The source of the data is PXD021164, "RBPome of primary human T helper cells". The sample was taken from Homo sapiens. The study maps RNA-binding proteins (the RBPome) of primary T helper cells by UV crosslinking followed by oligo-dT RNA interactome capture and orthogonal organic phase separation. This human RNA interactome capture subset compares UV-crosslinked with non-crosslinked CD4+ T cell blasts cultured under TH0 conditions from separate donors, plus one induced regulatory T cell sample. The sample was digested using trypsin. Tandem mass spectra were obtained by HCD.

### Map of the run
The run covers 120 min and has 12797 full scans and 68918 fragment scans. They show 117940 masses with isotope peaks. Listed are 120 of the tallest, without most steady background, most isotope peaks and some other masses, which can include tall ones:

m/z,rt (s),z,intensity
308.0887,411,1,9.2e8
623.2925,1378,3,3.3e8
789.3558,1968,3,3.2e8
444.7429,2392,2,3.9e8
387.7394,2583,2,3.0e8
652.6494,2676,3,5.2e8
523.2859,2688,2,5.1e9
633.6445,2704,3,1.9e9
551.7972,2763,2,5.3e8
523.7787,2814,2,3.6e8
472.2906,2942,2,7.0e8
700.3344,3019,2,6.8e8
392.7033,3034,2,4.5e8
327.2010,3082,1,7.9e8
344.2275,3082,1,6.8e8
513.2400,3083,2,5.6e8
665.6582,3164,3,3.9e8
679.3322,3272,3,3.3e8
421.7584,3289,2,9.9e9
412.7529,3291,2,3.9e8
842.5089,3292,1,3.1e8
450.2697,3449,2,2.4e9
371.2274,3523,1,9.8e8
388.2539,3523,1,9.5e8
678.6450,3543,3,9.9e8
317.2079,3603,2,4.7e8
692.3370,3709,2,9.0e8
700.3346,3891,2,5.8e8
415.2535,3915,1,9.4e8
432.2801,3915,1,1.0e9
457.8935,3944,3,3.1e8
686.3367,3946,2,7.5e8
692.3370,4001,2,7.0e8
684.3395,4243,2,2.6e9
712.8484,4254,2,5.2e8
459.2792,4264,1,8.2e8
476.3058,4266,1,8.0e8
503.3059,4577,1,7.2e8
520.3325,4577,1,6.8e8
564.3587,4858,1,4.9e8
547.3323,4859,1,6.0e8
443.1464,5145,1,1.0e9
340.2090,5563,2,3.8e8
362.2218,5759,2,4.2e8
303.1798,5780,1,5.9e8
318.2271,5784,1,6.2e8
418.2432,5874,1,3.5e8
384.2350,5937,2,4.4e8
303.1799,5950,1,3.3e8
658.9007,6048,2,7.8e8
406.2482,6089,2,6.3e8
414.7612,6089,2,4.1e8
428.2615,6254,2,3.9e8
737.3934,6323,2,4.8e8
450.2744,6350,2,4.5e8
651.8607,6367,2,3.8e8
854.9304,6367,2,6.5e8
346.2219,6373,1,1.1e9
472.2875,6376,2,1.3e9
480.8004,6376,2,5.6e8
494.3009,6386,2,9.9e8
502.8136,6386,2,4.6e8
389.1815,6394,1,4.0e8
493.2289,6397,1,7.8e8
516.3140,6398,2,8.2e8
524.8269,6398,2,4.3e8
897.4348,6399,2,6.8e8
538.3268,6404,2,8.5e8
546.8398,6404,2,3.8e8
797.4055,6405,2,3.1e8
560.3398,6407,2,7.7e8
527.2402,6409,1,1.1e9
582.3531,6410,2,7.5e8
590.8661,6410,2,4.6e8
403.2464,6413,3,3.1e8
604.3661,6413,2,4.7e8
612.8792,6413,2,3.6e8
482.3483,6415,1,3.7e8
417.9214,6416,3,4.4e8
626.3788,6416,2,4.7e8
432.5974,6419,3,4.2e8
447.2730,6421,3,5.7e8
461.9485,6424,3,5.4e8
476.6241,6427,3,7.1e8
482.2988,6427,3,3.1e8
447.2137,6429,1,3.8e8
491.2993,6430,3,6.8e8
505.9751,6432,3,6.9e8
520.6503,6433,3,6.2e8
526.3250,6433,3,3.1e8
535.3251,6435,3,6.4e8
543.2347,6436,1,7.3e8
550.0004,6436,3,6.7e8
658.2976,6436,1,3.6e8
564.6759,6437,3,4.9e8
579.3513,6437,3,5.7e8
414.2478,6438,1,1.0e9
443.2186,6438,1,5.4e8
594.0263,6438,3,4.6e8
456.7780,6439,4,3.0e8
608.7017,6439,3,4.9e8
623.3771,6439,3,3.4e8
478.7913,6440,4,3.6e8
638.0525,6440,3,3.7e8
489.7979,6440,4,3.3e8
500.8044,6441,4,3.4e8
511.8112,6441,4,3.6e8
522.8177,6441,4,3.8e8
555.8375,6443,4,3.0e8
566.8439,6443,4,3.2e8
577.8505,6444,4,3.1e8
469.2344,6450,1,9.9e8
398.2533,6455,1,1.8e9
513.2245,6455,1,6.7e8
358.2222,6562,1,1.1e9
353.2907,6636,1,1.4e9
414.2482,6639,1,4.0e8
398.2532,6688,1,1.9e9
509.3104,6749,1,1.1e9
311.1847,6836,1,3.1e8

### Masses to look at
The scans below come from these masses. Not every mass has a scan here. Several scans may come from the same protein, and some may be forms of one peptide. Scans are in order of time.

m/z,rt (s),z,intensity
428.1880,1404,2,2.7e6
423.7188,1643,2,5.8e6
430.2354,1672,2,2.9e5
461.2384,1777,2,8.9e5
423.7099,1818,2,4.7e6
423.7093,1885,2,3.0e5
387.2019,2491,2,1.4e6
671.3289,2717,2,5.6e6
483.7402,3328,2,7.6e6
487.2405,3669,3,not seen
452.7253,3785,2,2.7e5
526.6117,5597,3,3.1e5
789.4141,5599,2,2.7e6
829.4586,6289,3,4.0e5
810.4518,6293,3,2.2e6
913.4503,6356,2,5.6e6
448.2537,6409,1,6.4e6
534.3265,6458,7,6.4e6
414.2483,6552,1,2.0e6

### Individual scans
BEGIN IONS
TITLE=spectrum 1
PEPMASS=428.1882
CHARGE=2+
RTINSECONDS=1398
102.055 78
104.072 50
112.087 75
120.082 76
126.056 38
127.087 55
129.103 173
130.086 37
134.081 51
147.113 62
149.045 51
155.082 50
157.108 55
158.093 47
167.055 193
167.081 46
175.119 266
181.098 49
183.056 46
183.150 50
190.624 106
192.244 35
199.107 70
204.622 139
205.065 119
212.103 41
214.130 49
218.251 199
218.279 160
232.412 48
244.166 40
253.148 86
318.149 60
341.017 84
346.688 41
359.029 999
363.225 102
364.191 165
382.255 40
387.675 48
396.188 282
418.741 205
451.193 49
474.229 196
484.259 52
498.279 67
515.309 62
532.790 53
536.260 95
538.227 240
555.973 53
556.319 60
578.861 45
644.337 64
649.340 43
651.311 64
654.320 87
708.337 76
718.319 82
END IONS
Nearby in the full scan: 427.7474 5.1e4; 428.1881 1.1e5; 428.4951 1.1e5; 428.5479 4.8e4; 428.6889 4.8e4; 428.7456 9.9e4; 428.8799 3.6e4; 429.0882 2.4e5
Best hit: M[Oxidation]GLSM[Oxidation]ER, probability 99%
Identified fragments: 102.06 = Imm-E, 112.09 = Imm-R-NH3, 157.11 = y1-H2O, 158.09 = y1-NH3, 175.12 = y1, 205.07 = b2, 318.15 = b3, 396.19 = prec-CH4SO++, 451.19 = y3, 474.23 = y4-CH4SO, 538.23 = y4, 644.34 = y6-CH4SO, 651.31 = y5, 708.34 = y6

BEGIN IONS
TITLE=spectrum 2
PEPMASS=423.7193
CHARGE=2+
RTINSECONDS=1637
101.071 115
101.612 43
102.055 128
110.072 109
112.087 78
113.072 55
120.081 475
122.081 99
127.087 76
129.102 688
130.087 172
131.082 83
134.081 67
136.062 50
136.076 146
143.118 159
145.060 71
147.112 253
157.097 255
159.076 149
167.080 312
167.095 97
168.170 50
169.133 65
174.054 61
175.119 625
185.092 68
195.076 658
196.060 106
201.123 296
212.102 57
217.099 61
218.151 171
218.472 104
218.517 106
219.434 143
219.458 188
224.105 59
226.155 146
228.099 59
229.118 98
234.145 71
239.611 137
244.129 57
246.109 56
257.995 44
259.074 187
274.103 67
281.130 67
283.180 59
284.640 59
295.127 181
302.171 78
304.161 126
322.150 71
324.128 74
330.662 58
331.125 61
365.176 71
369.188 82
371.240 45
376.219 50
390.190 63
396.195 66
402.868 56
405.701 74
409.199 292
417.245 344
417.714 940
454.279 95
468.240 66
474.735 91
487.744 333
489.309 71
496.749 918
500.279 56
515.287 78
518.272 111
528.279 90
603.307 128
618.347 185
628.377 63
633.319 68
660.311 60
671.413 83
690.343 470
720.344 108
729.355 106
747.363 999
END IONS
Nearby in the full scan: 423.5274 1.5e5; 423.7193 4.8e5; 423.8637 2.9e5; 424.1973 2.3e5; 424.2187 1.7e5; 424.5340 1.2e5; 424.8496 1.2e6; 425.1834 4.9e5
Best hit: VGSE[Carbamidomethyl]IER, probability 90%
Identified fragments: 102.06 = Imm-E, 112.09 = Imm-R-NH3, 129.10 = a2, 157.10 = b2, 175.12 = y1, 244.13 = b3, 304.16 = y2, 331.13 = internal GSE[Carbamidomethyl], 365.18 = y6-H2O++, 417.25 = y3, 603.31 = y4, 690.34 = y5, 729.36 = y6-H2O, 747.36 = y6

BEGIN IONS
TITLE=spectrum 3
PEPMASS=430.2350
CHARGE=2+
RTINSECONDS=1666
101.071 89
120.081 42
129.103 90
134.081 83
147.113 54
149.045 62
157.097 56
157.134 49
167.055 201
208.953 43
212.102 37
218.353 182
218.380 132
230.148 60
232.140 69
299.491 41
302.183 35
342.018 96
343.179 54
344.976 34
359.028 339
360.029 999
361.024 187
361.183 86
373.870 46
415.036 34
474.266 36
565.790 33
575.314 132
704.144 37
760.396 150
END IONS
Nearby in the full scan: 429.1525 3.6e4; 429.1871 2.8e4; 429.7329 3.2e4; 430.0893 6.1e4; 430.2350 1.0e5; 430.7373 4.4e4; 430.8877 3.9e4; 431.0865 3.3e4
Best hit: VGQTIE[Carbamidomethyl]R, probability 30%; or something else, probability 70%
Identified fragments: 101.07 = Imm-Q, 129.10 = a2, 157.10 = b2, 343.18 = y5-H2O++, 361.18 = y2, 474.27 = y3, 575.31 = y4, 760.40 = y6

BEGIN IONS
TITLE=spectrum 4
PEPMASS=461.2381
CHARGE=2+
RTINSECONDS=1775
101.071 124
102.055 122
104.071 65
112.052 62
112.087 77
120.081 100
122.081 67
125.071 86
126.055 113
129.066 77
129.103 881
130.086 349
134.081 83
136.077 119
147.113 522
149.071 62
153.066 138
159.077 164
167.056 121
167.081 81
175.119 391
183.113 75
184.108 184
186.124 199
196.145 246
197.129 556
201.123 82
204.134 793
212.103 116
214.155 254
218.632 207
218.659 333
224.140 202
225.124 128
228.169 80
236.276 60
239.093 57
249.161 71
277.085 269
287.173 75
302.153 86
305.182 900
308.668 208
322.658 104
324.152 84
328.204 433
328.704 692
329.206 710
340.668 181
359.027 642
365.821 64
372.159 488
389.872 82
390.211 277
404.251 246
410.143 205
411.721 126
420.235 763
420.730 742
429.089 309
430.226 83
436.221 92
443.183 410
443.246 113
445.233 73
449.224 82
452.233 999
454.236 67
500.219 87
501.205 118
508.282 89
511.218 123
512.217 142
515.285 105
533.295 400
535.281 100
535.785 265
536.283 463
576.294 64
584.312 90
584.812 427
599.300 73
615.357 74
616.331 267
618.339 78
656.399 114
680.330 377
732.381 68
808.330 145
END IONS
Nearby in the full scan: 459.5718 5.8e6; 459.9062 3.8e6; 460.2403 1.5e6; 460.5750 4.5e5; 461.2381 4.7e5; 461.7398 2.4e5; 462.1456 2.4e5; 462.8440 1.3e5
Best hit: QLM[Oxidation]EVTGK, probability 99%
Identified fragments: 101.07 = a1, 102.06 = Imm-E, 129.10 = y1-H2O, 130.09 = y1-NH3, 147.11 = y1, 186.12 = y2-H2O, 204.13 = y2, 214.16 = a2, 224.14 = b2-H2O, 225.12 = b2-NH3, 287.17 = y3-H2O, 305.18 = y3, 308.67 = y6-CH4SO++, 340.67 = y6++, 372.16 = b3-NH3, 404.25 = y4, 452.23 = prec-H2O++, 500.22 = b4-H2O, 501.21 = b4-NH3, 515.29 = y5-H2O, 533.30 = y5, 616.33 = y6-CH4SO, 680.33 = y6

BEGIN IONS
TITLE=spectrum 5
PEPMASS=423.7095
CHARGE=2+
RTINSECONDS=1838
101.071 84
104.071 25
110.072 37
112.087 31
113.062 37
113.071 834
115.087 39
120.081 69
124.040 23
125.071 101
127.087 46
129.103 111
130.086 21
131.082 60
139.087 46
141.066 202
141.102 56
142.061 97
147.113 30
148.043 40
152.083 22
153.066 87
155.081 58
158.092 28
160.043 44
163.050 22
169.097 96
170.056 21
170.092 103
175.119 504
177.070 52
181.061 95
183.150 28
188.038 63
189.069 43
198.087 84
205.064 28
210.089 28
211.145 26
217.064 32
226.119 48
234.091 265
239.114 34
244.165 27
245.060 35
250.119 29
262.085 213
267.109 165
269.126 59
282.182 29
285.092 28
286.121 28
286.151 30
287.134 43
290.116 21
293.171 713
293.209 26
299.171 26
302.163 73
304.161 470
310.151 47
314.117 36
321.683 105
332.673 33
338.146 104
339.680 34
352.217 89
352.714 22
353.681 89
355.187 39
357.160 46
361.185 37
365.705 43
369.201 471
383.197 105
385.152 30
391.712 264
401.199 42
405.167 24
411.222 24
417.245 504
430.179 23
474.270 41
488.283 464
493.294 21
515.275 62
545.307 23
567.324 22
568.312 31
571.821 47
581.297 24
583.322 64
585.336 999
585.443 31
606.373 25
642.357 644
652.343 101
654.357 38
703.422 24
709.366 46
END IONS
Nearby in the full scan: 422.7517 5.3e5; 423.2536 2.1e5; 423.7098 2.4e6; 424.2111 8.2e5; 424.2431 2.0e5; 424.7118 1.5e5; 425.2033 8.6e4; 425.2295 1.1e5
Best hit: [Carbamidomethyl]-M[Oxidation]GPAIER, probability 90%
Identified fragments: 112.09 = Imm-R-NH3, 127.09 = internal GP-CO, 141.10 = internal PA-CO, 155.08 = internal GP, 158.09 = y1-NH3, 169.10 = internal PA, 175.12 = y1, 177.07 = a1, 198.09 = b2-CH4SO, 205.06 = b1, 226.12 = internal GPA, 234.09 = a2, 262.09 = b2, 282.18 = internal PAI, 286.15 = y2-H2O, 287.13 = y2-NH3, 293.17 = y5++, 304.16 = y2, 321.68 = y6++, 391.71 = prec-CH4SO++, 411.22 = internal PAIE, 417.25 = y3, 430.18 = b4, 488.28 = y4, 567.32 = y5-H2O, 568.31 = y5-NH3, 585.34 = y5, 642.36 = y6

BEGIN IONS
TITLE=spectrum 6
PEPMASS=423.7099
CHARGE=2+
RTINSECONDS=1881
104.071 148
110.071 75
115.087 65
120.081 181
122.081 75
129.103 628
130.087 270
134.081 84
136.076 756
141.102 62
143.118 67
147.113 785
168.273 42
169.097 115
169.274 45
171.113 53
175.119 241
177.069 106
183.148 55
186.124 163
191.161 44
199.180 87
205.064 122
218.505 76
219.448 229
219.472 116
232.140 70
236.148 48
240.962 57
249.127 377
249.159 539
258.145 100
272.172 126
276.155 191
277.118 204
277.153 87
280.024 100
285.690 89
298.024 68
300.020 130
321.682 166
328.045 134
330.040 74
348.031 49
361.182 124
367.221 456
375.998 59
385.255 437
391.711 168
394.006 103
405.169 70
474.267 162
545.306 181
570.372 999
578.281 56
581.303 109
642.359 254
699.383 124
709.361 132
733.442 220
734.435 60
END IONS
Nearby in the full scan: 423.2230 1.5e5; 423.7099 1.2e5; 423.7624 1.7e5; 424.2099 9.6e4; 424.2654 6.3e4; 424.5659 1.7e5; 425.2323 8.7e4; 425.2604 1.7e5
Best hit: M[Oxidation]GPAIE[Carbamidomethyl]R, probability 40%; or something else, probability 60%
Identified fragments: 175.12 = y1, 177.07 = a2, 205.06 = b2, 321.68 = y5++, 361.18 = y2, 391.71 = prec-CH4SO++, 474.27 = y3, 545.31 = y4, 642.36 = y5, 699.38 = y6

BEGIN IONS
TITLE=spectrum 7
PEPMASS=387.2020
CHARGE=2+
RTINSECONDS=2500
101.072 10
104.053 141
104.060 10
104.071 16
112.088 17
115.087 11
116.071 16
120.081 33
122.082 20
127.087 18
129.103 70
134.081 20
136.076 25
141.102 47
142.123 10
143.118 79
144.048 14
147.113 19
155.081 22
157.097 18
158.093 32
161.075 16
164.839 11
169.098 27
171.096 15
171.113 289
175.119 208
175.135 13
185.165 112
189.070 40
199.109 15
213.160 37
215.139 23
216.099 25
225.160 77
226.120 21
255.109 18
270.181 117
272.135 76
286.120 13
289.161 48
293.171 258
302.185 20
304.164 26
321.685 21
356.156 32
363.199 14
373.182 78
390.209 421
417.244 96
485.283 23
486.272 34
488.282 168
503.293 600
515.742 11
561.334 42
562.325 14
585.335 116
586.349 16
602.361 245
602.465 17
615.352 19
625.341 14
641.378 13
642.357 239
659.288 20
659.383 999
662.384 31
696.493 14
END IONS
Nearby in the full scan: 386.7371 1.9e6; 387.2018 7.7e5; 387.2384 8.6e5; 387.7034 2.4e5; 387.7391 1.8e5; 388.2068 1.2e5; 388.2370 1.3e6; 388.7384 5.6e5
Relative to scan 5, this peptide measures about 73.01 Da lighter. The peaks in common include scan 5's y1, y2, y3, y4, y5, y5++, y6 and y6++. Moved by the same mass: scan 5's b2 to 189.07.
Best hit: MGPAIER, probability 99%
Identified fragments: 104.05 = Imm-M, 112.09 = Imm-R-NH3, 158.09 = y1-NH3, 161.08 = a2, 175.12 = y1, 189.07 = b2, 226.12 = internal GPA, 286.12 = b3, 293.17 = y5++, 304.16 = y2, 321.69 = y6++, 417.24 = y3, 488.28 = y4, 585.34 = y5, 642.36 = y6
Likely interfering peptide: IGVITNR (2+), giving 171.11 = b2, 270.18 = b3, 289.16 = y2, 390.21 = y3, 503.29 = y4, 602.36 = y5, 659.38 = y6

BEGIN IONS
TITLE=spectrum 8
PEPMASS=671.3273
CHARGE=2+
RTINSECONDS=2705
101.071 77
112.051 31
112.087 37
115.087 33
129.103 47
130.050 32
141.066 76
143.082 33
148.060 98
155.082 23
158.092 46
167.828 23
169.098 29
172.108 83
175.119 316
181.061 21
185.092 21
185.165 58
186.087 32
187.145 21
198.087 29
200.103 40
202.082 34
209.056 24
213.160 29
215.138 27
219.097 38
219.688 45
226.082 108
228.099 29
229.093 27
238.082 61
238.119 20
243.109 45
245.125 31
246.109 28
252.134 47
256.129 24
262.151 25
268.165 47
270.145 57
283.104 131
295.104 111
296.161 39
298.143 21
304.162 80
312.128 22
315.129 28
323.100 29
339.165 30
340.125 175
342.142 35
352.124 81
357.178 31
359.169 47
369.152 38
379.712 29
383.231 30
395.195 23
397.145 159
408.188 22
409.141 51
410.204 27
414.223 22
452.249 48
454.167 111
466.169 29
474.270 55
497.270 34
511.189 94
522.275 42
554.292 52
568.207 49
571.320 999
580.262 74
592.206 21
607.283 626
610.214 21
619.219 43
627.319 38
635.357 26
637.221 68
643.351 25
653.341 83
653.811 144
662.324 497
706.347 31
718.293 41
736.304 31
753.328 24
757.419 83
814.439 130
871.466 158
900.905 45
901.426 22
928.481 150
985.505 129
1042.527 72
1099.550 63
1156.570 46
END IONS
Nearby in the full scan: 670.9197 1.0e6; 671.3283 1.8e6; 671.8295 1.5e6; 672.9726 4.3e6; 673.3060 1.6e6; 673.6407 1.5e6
Best hit: unknown

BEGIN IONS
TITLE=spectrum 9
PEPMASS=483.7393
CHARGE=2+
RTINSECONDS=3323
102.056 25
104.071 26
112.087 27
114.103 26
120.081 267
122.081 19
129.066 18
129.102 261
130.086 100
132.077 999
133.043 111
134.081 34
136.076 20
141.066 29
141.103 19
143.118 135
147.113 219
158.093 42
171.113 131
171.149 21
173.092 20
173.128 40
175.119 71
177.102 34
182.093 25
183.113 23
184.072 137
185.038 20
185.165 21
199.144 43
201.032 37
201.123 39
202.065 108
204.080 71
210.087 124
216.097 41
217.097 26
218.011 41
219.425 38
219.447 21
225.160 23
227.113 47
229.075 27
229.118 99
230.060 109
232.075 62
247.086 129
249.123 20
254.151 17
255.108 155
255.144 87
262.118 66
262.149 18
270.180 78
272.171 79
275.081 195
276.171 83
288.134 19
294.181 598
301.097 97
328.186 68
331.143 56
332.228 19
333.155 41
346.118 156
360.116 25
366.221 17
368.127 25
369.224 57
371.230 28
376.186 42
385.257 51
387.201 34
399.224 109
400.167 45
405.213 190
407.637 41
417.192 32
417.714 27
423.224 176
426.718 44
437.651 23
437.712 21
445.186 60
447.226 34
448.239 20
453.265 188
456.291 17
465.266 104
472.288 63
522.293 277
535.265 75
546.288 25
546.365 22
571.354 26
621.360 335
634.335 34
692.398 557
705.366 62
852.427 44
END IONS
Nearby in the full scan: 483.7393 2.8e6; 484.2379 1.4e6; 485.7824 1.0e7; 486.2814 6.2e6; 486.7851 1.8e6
Best hit: [Carbamidomethyl]-GC[Carbamidomethyl]AVVEFK, probability 90%
Identified fragments: 102.06 = Imm-E, 120.08 = Imm-F, 129.10 = y1-H2O, 130.09 = y1-NH3, 133.04 = Imm-C(cam), 147.11 = y1, 247.09 = a2, 270.18 = internal AVV, 275.08 = b2, 276.17 = y2-H2O, 294.18 = y2, 328.19 = internal VVE, 331.14 = internal C[Carbamidomethyl]AV, 346.12 = b3, 376.19 = internal VEF, 399.22 = internal AVVE, 405.21 = y3-H2O, 417.19 = a4, 417.71 = y7-H2O++, 423.22 = y3, 426.72 = y7++, 445.19 = b4, 522.29 = y4, 621.36 = y5, 692.40 = y6, 852.43 = y7

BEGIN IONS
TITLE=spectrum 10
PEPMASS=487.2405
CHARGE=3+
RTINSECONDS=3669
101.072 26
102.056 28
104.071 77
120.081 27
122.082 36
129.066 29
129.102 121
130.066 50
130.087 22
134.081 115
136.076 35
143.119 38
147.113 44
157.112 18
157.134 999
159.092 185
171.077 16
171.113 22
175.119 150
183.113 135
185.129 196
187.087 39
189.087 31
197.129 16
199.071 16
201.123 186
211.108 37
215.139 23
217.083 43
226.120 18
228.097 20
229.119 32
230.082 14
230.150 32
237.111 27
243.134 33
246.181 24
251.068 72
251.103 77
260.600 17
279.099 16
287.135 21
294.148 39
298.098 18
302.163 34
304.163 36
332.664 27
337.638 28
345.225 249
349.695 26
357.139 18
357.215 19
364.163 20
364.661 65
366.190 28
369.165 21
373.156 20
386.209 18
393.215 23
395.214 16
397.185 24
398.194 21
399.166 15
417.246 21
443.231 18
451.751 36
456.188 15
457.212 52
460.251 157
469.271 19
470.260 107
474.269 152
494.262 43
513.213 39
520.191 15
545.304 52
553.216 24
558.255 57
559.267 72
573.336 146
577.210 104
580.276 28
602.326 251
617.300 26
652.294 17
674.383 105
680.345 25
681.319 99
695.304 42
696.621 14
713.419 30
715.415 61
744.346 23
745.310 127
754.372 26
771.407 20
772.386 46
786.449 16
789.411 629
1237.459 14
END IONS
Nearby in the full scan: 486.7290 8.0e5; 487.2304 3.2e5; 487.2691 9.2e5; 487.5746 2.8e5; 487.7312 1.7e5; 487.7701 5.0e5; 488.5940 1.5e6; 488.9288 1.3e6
Best hit: M[Oxidation]GPAM[Oxidation]GPALGAGIER, probability 99%
Identified fragments: 102.06 = Imm-E, 175.12 = y1, 287.14 = y2-NH3, 304.16 = y2, 349.70 = y7-NH3++, 373.16 = b4, 417.25 = y3, 474.27 = y4, 513.21 = b6-CH4SO, 520.19 = b5, 545.30 = y5, 577.21 = b6, 602.33 = y6, 715.42 = y7, 745.31 = b8, 786.45 = y8

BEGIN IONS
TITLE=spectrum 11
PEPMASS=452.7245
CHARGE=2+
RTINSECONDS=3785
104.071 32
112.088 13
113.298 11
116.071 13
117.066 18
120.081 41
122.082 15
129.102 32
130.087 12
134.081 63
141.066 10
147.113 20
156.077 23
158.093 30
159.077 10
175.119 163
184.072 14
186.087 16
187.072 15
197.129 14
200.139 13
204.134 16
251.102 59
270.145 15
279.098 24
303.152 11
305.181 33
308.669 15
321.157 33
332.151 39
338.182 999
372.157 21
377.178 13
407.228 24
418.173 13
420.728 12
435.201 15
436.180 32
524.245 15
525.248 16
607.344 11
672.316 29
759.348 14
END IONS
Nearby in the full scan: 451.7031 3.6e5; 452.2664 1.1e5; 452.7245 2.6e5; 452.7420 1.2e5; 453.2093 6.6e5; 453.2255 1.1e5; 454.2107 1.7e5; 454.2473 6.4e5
Against scan 4, the neutral mass is about 17.03 Da lighter. Shared peaks include that scan's y1, y2 and y3.
Best hit: [Gln->pyro-Glu]-QLM[Oxidation]EVTGK, probability 90%
Identified fragments: 129.10 = y1-H2O, 130.09 = y1-NH3, 147.11 = y1, 197.13 = a2, 204.13 = y2, 305.18 = y3, 332.15 = y6-NH3++, 372.16 = b3, 420.73 = prec-CH4SO++

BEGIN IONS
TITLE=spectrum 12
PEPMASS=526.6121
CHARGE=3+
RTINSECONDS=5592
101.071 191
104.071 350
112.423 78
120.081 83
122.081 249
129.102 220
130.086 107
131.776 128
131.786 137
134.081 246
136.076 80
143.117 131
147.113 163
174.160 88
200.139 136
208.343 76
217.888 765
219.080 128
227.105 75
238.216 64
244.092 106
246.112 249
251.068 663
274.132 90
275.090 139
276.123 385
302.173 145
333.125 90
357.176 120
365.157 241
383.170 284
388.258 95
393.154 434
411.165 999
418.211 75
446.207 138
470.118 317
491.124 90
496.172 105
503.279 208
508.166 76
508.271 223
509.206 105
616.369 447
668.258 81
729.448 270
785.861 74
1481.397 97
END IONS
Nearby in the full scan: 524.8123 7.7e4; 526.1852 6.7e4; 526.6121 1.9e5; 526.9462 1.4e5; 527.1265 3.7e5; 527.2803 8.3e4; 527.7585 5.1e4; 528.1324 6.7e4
Best hit: M[Oxidation]ANITSSQILDQLK, probability 99%
Identified fragments: 101.07 = Imm-Q, 129.10 = y1-H2O, 130.09 = y1-NH3, 147.11 = y1, 219.08 = b2, 333.13 = b3, 388.26 = y3, 418.21 = a4, 446.21 = b4, 503.28 = y4, 616.37 = y5, 729.45 = y6

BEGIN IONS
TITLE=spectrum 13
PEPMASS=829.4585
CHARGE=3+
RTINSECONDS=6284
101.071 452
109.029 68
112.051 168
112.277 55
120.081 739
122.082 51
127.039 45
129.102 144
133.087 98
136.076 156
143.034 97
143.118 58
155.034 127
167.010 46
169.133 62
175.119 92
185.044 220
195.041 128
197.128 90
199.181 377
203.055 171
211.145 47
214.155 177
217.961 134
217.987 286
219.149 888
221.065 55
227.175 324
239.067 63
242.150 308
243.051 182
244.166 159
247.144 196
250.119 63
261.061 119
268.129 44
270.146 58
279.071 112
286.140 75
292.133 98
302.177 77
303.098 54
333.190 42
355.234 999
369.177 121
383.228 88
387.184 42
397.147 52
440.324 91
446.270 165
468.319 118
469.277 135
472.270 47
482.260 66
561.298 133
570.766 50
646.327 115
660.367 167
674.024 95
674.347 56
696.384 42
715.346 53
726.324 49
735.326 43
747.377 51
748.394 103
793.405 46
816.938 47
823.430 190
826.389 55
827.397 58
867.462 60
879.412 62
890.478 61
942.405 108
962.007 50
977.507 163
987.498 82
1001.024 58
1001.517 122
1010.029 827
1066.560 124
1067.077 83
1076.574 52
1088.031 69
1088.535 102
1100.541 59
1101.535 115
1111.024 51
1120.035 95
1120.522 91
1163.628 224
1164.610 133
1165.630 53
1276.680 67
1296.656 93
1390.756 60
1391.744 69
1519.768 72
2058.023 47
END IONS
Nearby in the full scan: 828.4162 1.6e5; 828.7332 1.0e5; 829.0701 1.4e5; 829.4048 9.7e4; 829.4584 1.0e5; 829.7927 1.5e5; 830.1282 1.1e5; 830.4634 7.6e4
Best hit: LLQLPSTTIENISVSVH[Carbamidomethyl]QPQPK, probability 70%; or something else, probability 30%
Identified fragments: 101.07 = Imm-Q, 129.10 = y1-H2O, 199.18 = a2, 227.18 = b2, 244.17 = y2, 268.13 = internal PST-H2O, 286.14 = internal PST, 355.23 = b3, 440.32 = a4, 468.32 = b4, 469.28 = y4, 816.94 = y14++, 867.46 = y15++, 890.48 = y7, 977.51 = y8, 1001.02 = b18-NH3++, 1001.52 = y18-NH3++, 1010.03 = y18++, 1066.56 = y19++, 1076.57 = y9, 1163.63 = y10, 1276.68 = y11, 1390.76 = y12, 1519.77 = y13

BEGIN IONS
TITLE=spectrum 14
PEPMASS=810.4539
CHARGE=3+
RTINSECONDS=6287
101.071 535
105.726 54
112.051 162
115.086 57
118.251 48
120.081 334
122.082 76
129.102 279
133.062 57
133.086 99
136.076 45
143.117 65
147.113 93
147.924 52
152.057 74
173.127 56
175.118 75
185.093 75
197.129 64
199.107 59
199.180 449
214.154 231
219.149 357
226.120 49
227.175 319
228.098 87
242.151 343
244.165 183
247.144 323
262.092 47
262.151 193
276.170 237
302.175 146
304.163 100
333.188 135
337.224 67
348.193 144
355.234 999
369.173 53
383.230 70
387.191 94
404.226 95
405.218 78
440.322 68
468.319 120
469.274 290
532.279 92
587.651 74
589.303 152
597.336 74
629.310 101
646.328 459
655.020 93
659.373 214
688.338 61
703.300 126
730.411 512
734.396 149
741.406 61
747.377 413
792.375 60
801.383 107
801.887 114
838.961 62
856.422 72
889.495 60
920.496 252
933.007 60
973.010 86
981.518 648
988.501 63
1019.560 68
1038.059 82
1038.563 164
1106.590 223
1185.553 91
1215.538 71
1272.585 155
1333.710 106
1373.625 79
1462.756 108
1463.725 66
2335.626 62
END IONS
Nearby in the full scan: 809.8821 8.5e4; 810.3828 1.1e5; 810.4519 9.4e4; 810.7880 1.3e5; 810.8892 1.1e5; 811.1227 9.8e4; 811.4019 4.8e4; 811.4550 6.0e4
Best hit: LLQLPSTTIENISVSVHQPQPK, probability 99%
Identified fragments: 101.07 = Imm-Q, 129.10 = y1-H2O, 147.11 = y1, 199.18 = a2, 227.18 = b2, 244.17 = y2, 337.22 = b3-H2O, 355.23 = b3, 440.32 = a4, 468.32 = b4, 469.27 = y4, 597.34 = y5, 629.31 = internal PSTTIE, 734.40 = y6, 838.96 = y15++, 920.50 = y8, 973.01 = y18-NH3++, 981.52 = y18++, 1019.56 = y9, 1038.06 = y19++, 1038.56 = y19++ M+1, 1106.59 = y10, 1333.71 = y12, 1462.76 = y13

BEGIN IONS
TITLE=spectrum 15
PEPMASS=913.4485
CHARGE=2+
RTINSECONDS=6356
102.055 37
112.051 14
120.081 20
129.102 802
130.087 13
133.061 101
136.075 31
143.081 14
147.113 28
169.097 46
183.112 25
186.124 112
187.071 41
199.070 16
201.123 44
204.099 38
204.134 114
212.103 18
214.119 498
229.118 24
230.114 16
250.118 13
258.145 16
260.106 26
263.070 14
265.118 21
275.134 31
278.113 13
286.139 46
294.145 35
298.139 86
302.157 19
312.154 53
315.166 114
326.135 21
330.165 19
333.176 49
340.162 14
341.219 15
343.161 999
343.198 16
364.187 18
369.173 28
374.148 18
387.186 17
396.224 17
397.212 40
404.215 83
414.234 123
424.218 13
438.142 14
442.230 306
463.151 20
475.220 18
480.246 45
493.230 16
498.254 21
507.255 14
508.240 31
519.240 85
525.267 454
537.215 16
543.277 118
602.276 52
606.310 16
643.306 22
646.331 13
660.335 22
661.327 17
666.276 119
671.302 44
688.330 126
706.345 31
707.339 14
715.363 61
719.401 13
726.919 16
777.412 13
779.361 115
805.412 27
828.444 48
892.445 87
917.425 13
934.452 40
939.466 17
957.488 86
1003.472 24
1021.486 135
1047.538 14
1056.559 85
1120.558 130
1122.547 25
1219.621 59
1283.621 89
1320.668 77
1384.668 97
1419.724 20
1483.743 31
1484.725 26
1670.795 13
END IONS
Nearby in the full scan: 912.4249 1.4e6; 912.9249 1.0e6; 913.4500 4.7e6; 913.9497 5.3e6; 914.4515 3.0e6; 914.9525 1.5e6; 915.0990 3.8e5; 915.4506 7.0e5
Best hit: [Carbamidomethyl]-VGEVTYVELLM[Oxidation]DAEGK, probability 70%; or something else, probability 30%
Identified fragments: 102.06 = Imm-E, 129.10 = a1, 130.09 = y1-NH3, 136.08 = Imm-Y, 147.11 = y1, 183.11 = internal VT-H2O, 186.12 = a2, 187.07 = internal GE, 201.12 = internal VT, 204.13 = y2, 214.12 = b2, 229.12 = internal EV, 263.07 = internal M[Oxidation]D, 265.12 = internal TY, 286.14 = internal GEV, 312.15 = internal EVT-H2O, 315.17 = a3, 330.17 = internal EVT, 333.18 = y3, 343.16 = b3, 364.19 = internal VTY, 387.19 = y4-NH3, 404.22 = y4, 414.23 = a4, 424.22 = b4-H2O, 442.23 = b4, 463.15 = internal M[Oxidation]DAE, 493.23 = internal EVTY, 519.24 = y5, 525.27 = b5-H2O, 543.28 = b5, 602.28 = y6-CH4SO, 666.28 = y6, 688.33 = b6-H2O, 706.35 = b6, 715.36 = y7-CH4SO, 777.41 = a7, 779.36 = y7, 805.41 = b7, 828.44 = y8-CH4SO, 892.45 = y8, 934.45 = b8, 957.49 = y9-CH4SO, 1003.47 = y9-H2O, 1021.49 = y9, 1047.54 = b9, 1056.56 = y10-CH4SO, 1120.56 = y10, 1219.62 = y11-CH4SO, 1283.62 = y11, 1320.67 = y12-CH4SO, 1384.67 = y12, 1483.74 = y13

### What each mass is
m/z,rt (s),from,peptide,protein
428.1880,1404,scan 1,M[Oxidation]GLSM[Oxidation]ER,HNRNPM
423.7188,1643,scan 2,VGSE[Carbamidomethyl]IER,HNRNPM
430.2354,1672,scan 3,VGQTIE[Carbamidomethyl]R (only a guess),"HNRNPM, if the peptide is right"
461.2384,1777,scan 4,QLM[Oxidation]EVTGK,UBAP2
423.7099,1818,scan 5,[Carbamidomethyl]-M[Oxidation]GPAIER,HNRNPM (or a close relative)
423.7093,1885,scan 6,M[Oxidation]GPAIE[Carbamidomethyl]R (only a guess),"HNRNPM (or a close relative), if the peptide is right"
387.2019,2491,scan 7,MGPAIER,HNRNPM (or a close relative)
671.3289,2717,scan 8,unknown,-
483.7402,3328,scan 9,[Carbamidomethyl]-GC[Carbamidomethyl]AVVEFK,HNRNPM
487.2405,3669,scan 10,M[Oxidation]GPAM[Oxidation]GPALGAGIER,HNRNPM
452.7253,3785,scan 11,[Gln->pyro-Glu]-QLM[Oxidation]EVTGK,UBAP2
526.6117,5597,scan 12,M[Oxidation]ANITSSQILDQLK,UBAP2
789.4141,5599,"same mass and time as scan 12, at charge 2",M[Oxidation]ANITSSQILDQLK,UBAP2
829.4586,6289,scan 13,LLQLPSTTIENISVSVH[Carbamidomethyl]QPQPK (uncertain),"UBAP2, if the peptide is right"
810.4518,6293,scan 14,LLQLPSTTIENISVSVHQPQPK,UBAP2
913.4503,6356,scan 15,[Carbamidomethyl]-VGEVTYVELLM[Oxidation]DAEGK (uncertain),"HNRNPM, if the peptide is right"
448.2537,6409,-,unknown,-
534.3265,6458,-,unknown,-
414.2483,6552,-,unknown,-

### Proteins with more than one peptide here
- Scans 1, 2, 5, 7, 9 and 10: 5 peptides of Heterogeneous nuclear ribonucleoprotein M (HNRNPM, P52272). These scans cover residues 113-120, 430-436, 518-531 and 592-606 of its 730 residues. 1 of the peptides could also come from a close relative. Scans 3, 6 and 15 may belong here too.
- Scans 4, 11, 12 and 14: 3 peptides of Ubiquitin-associated protein 2 (UBAP2, Q5T6F2). These scans cover residues 59-66, 368-381 and 480-501 of its 1119 residues. Scan 13 may belong here too.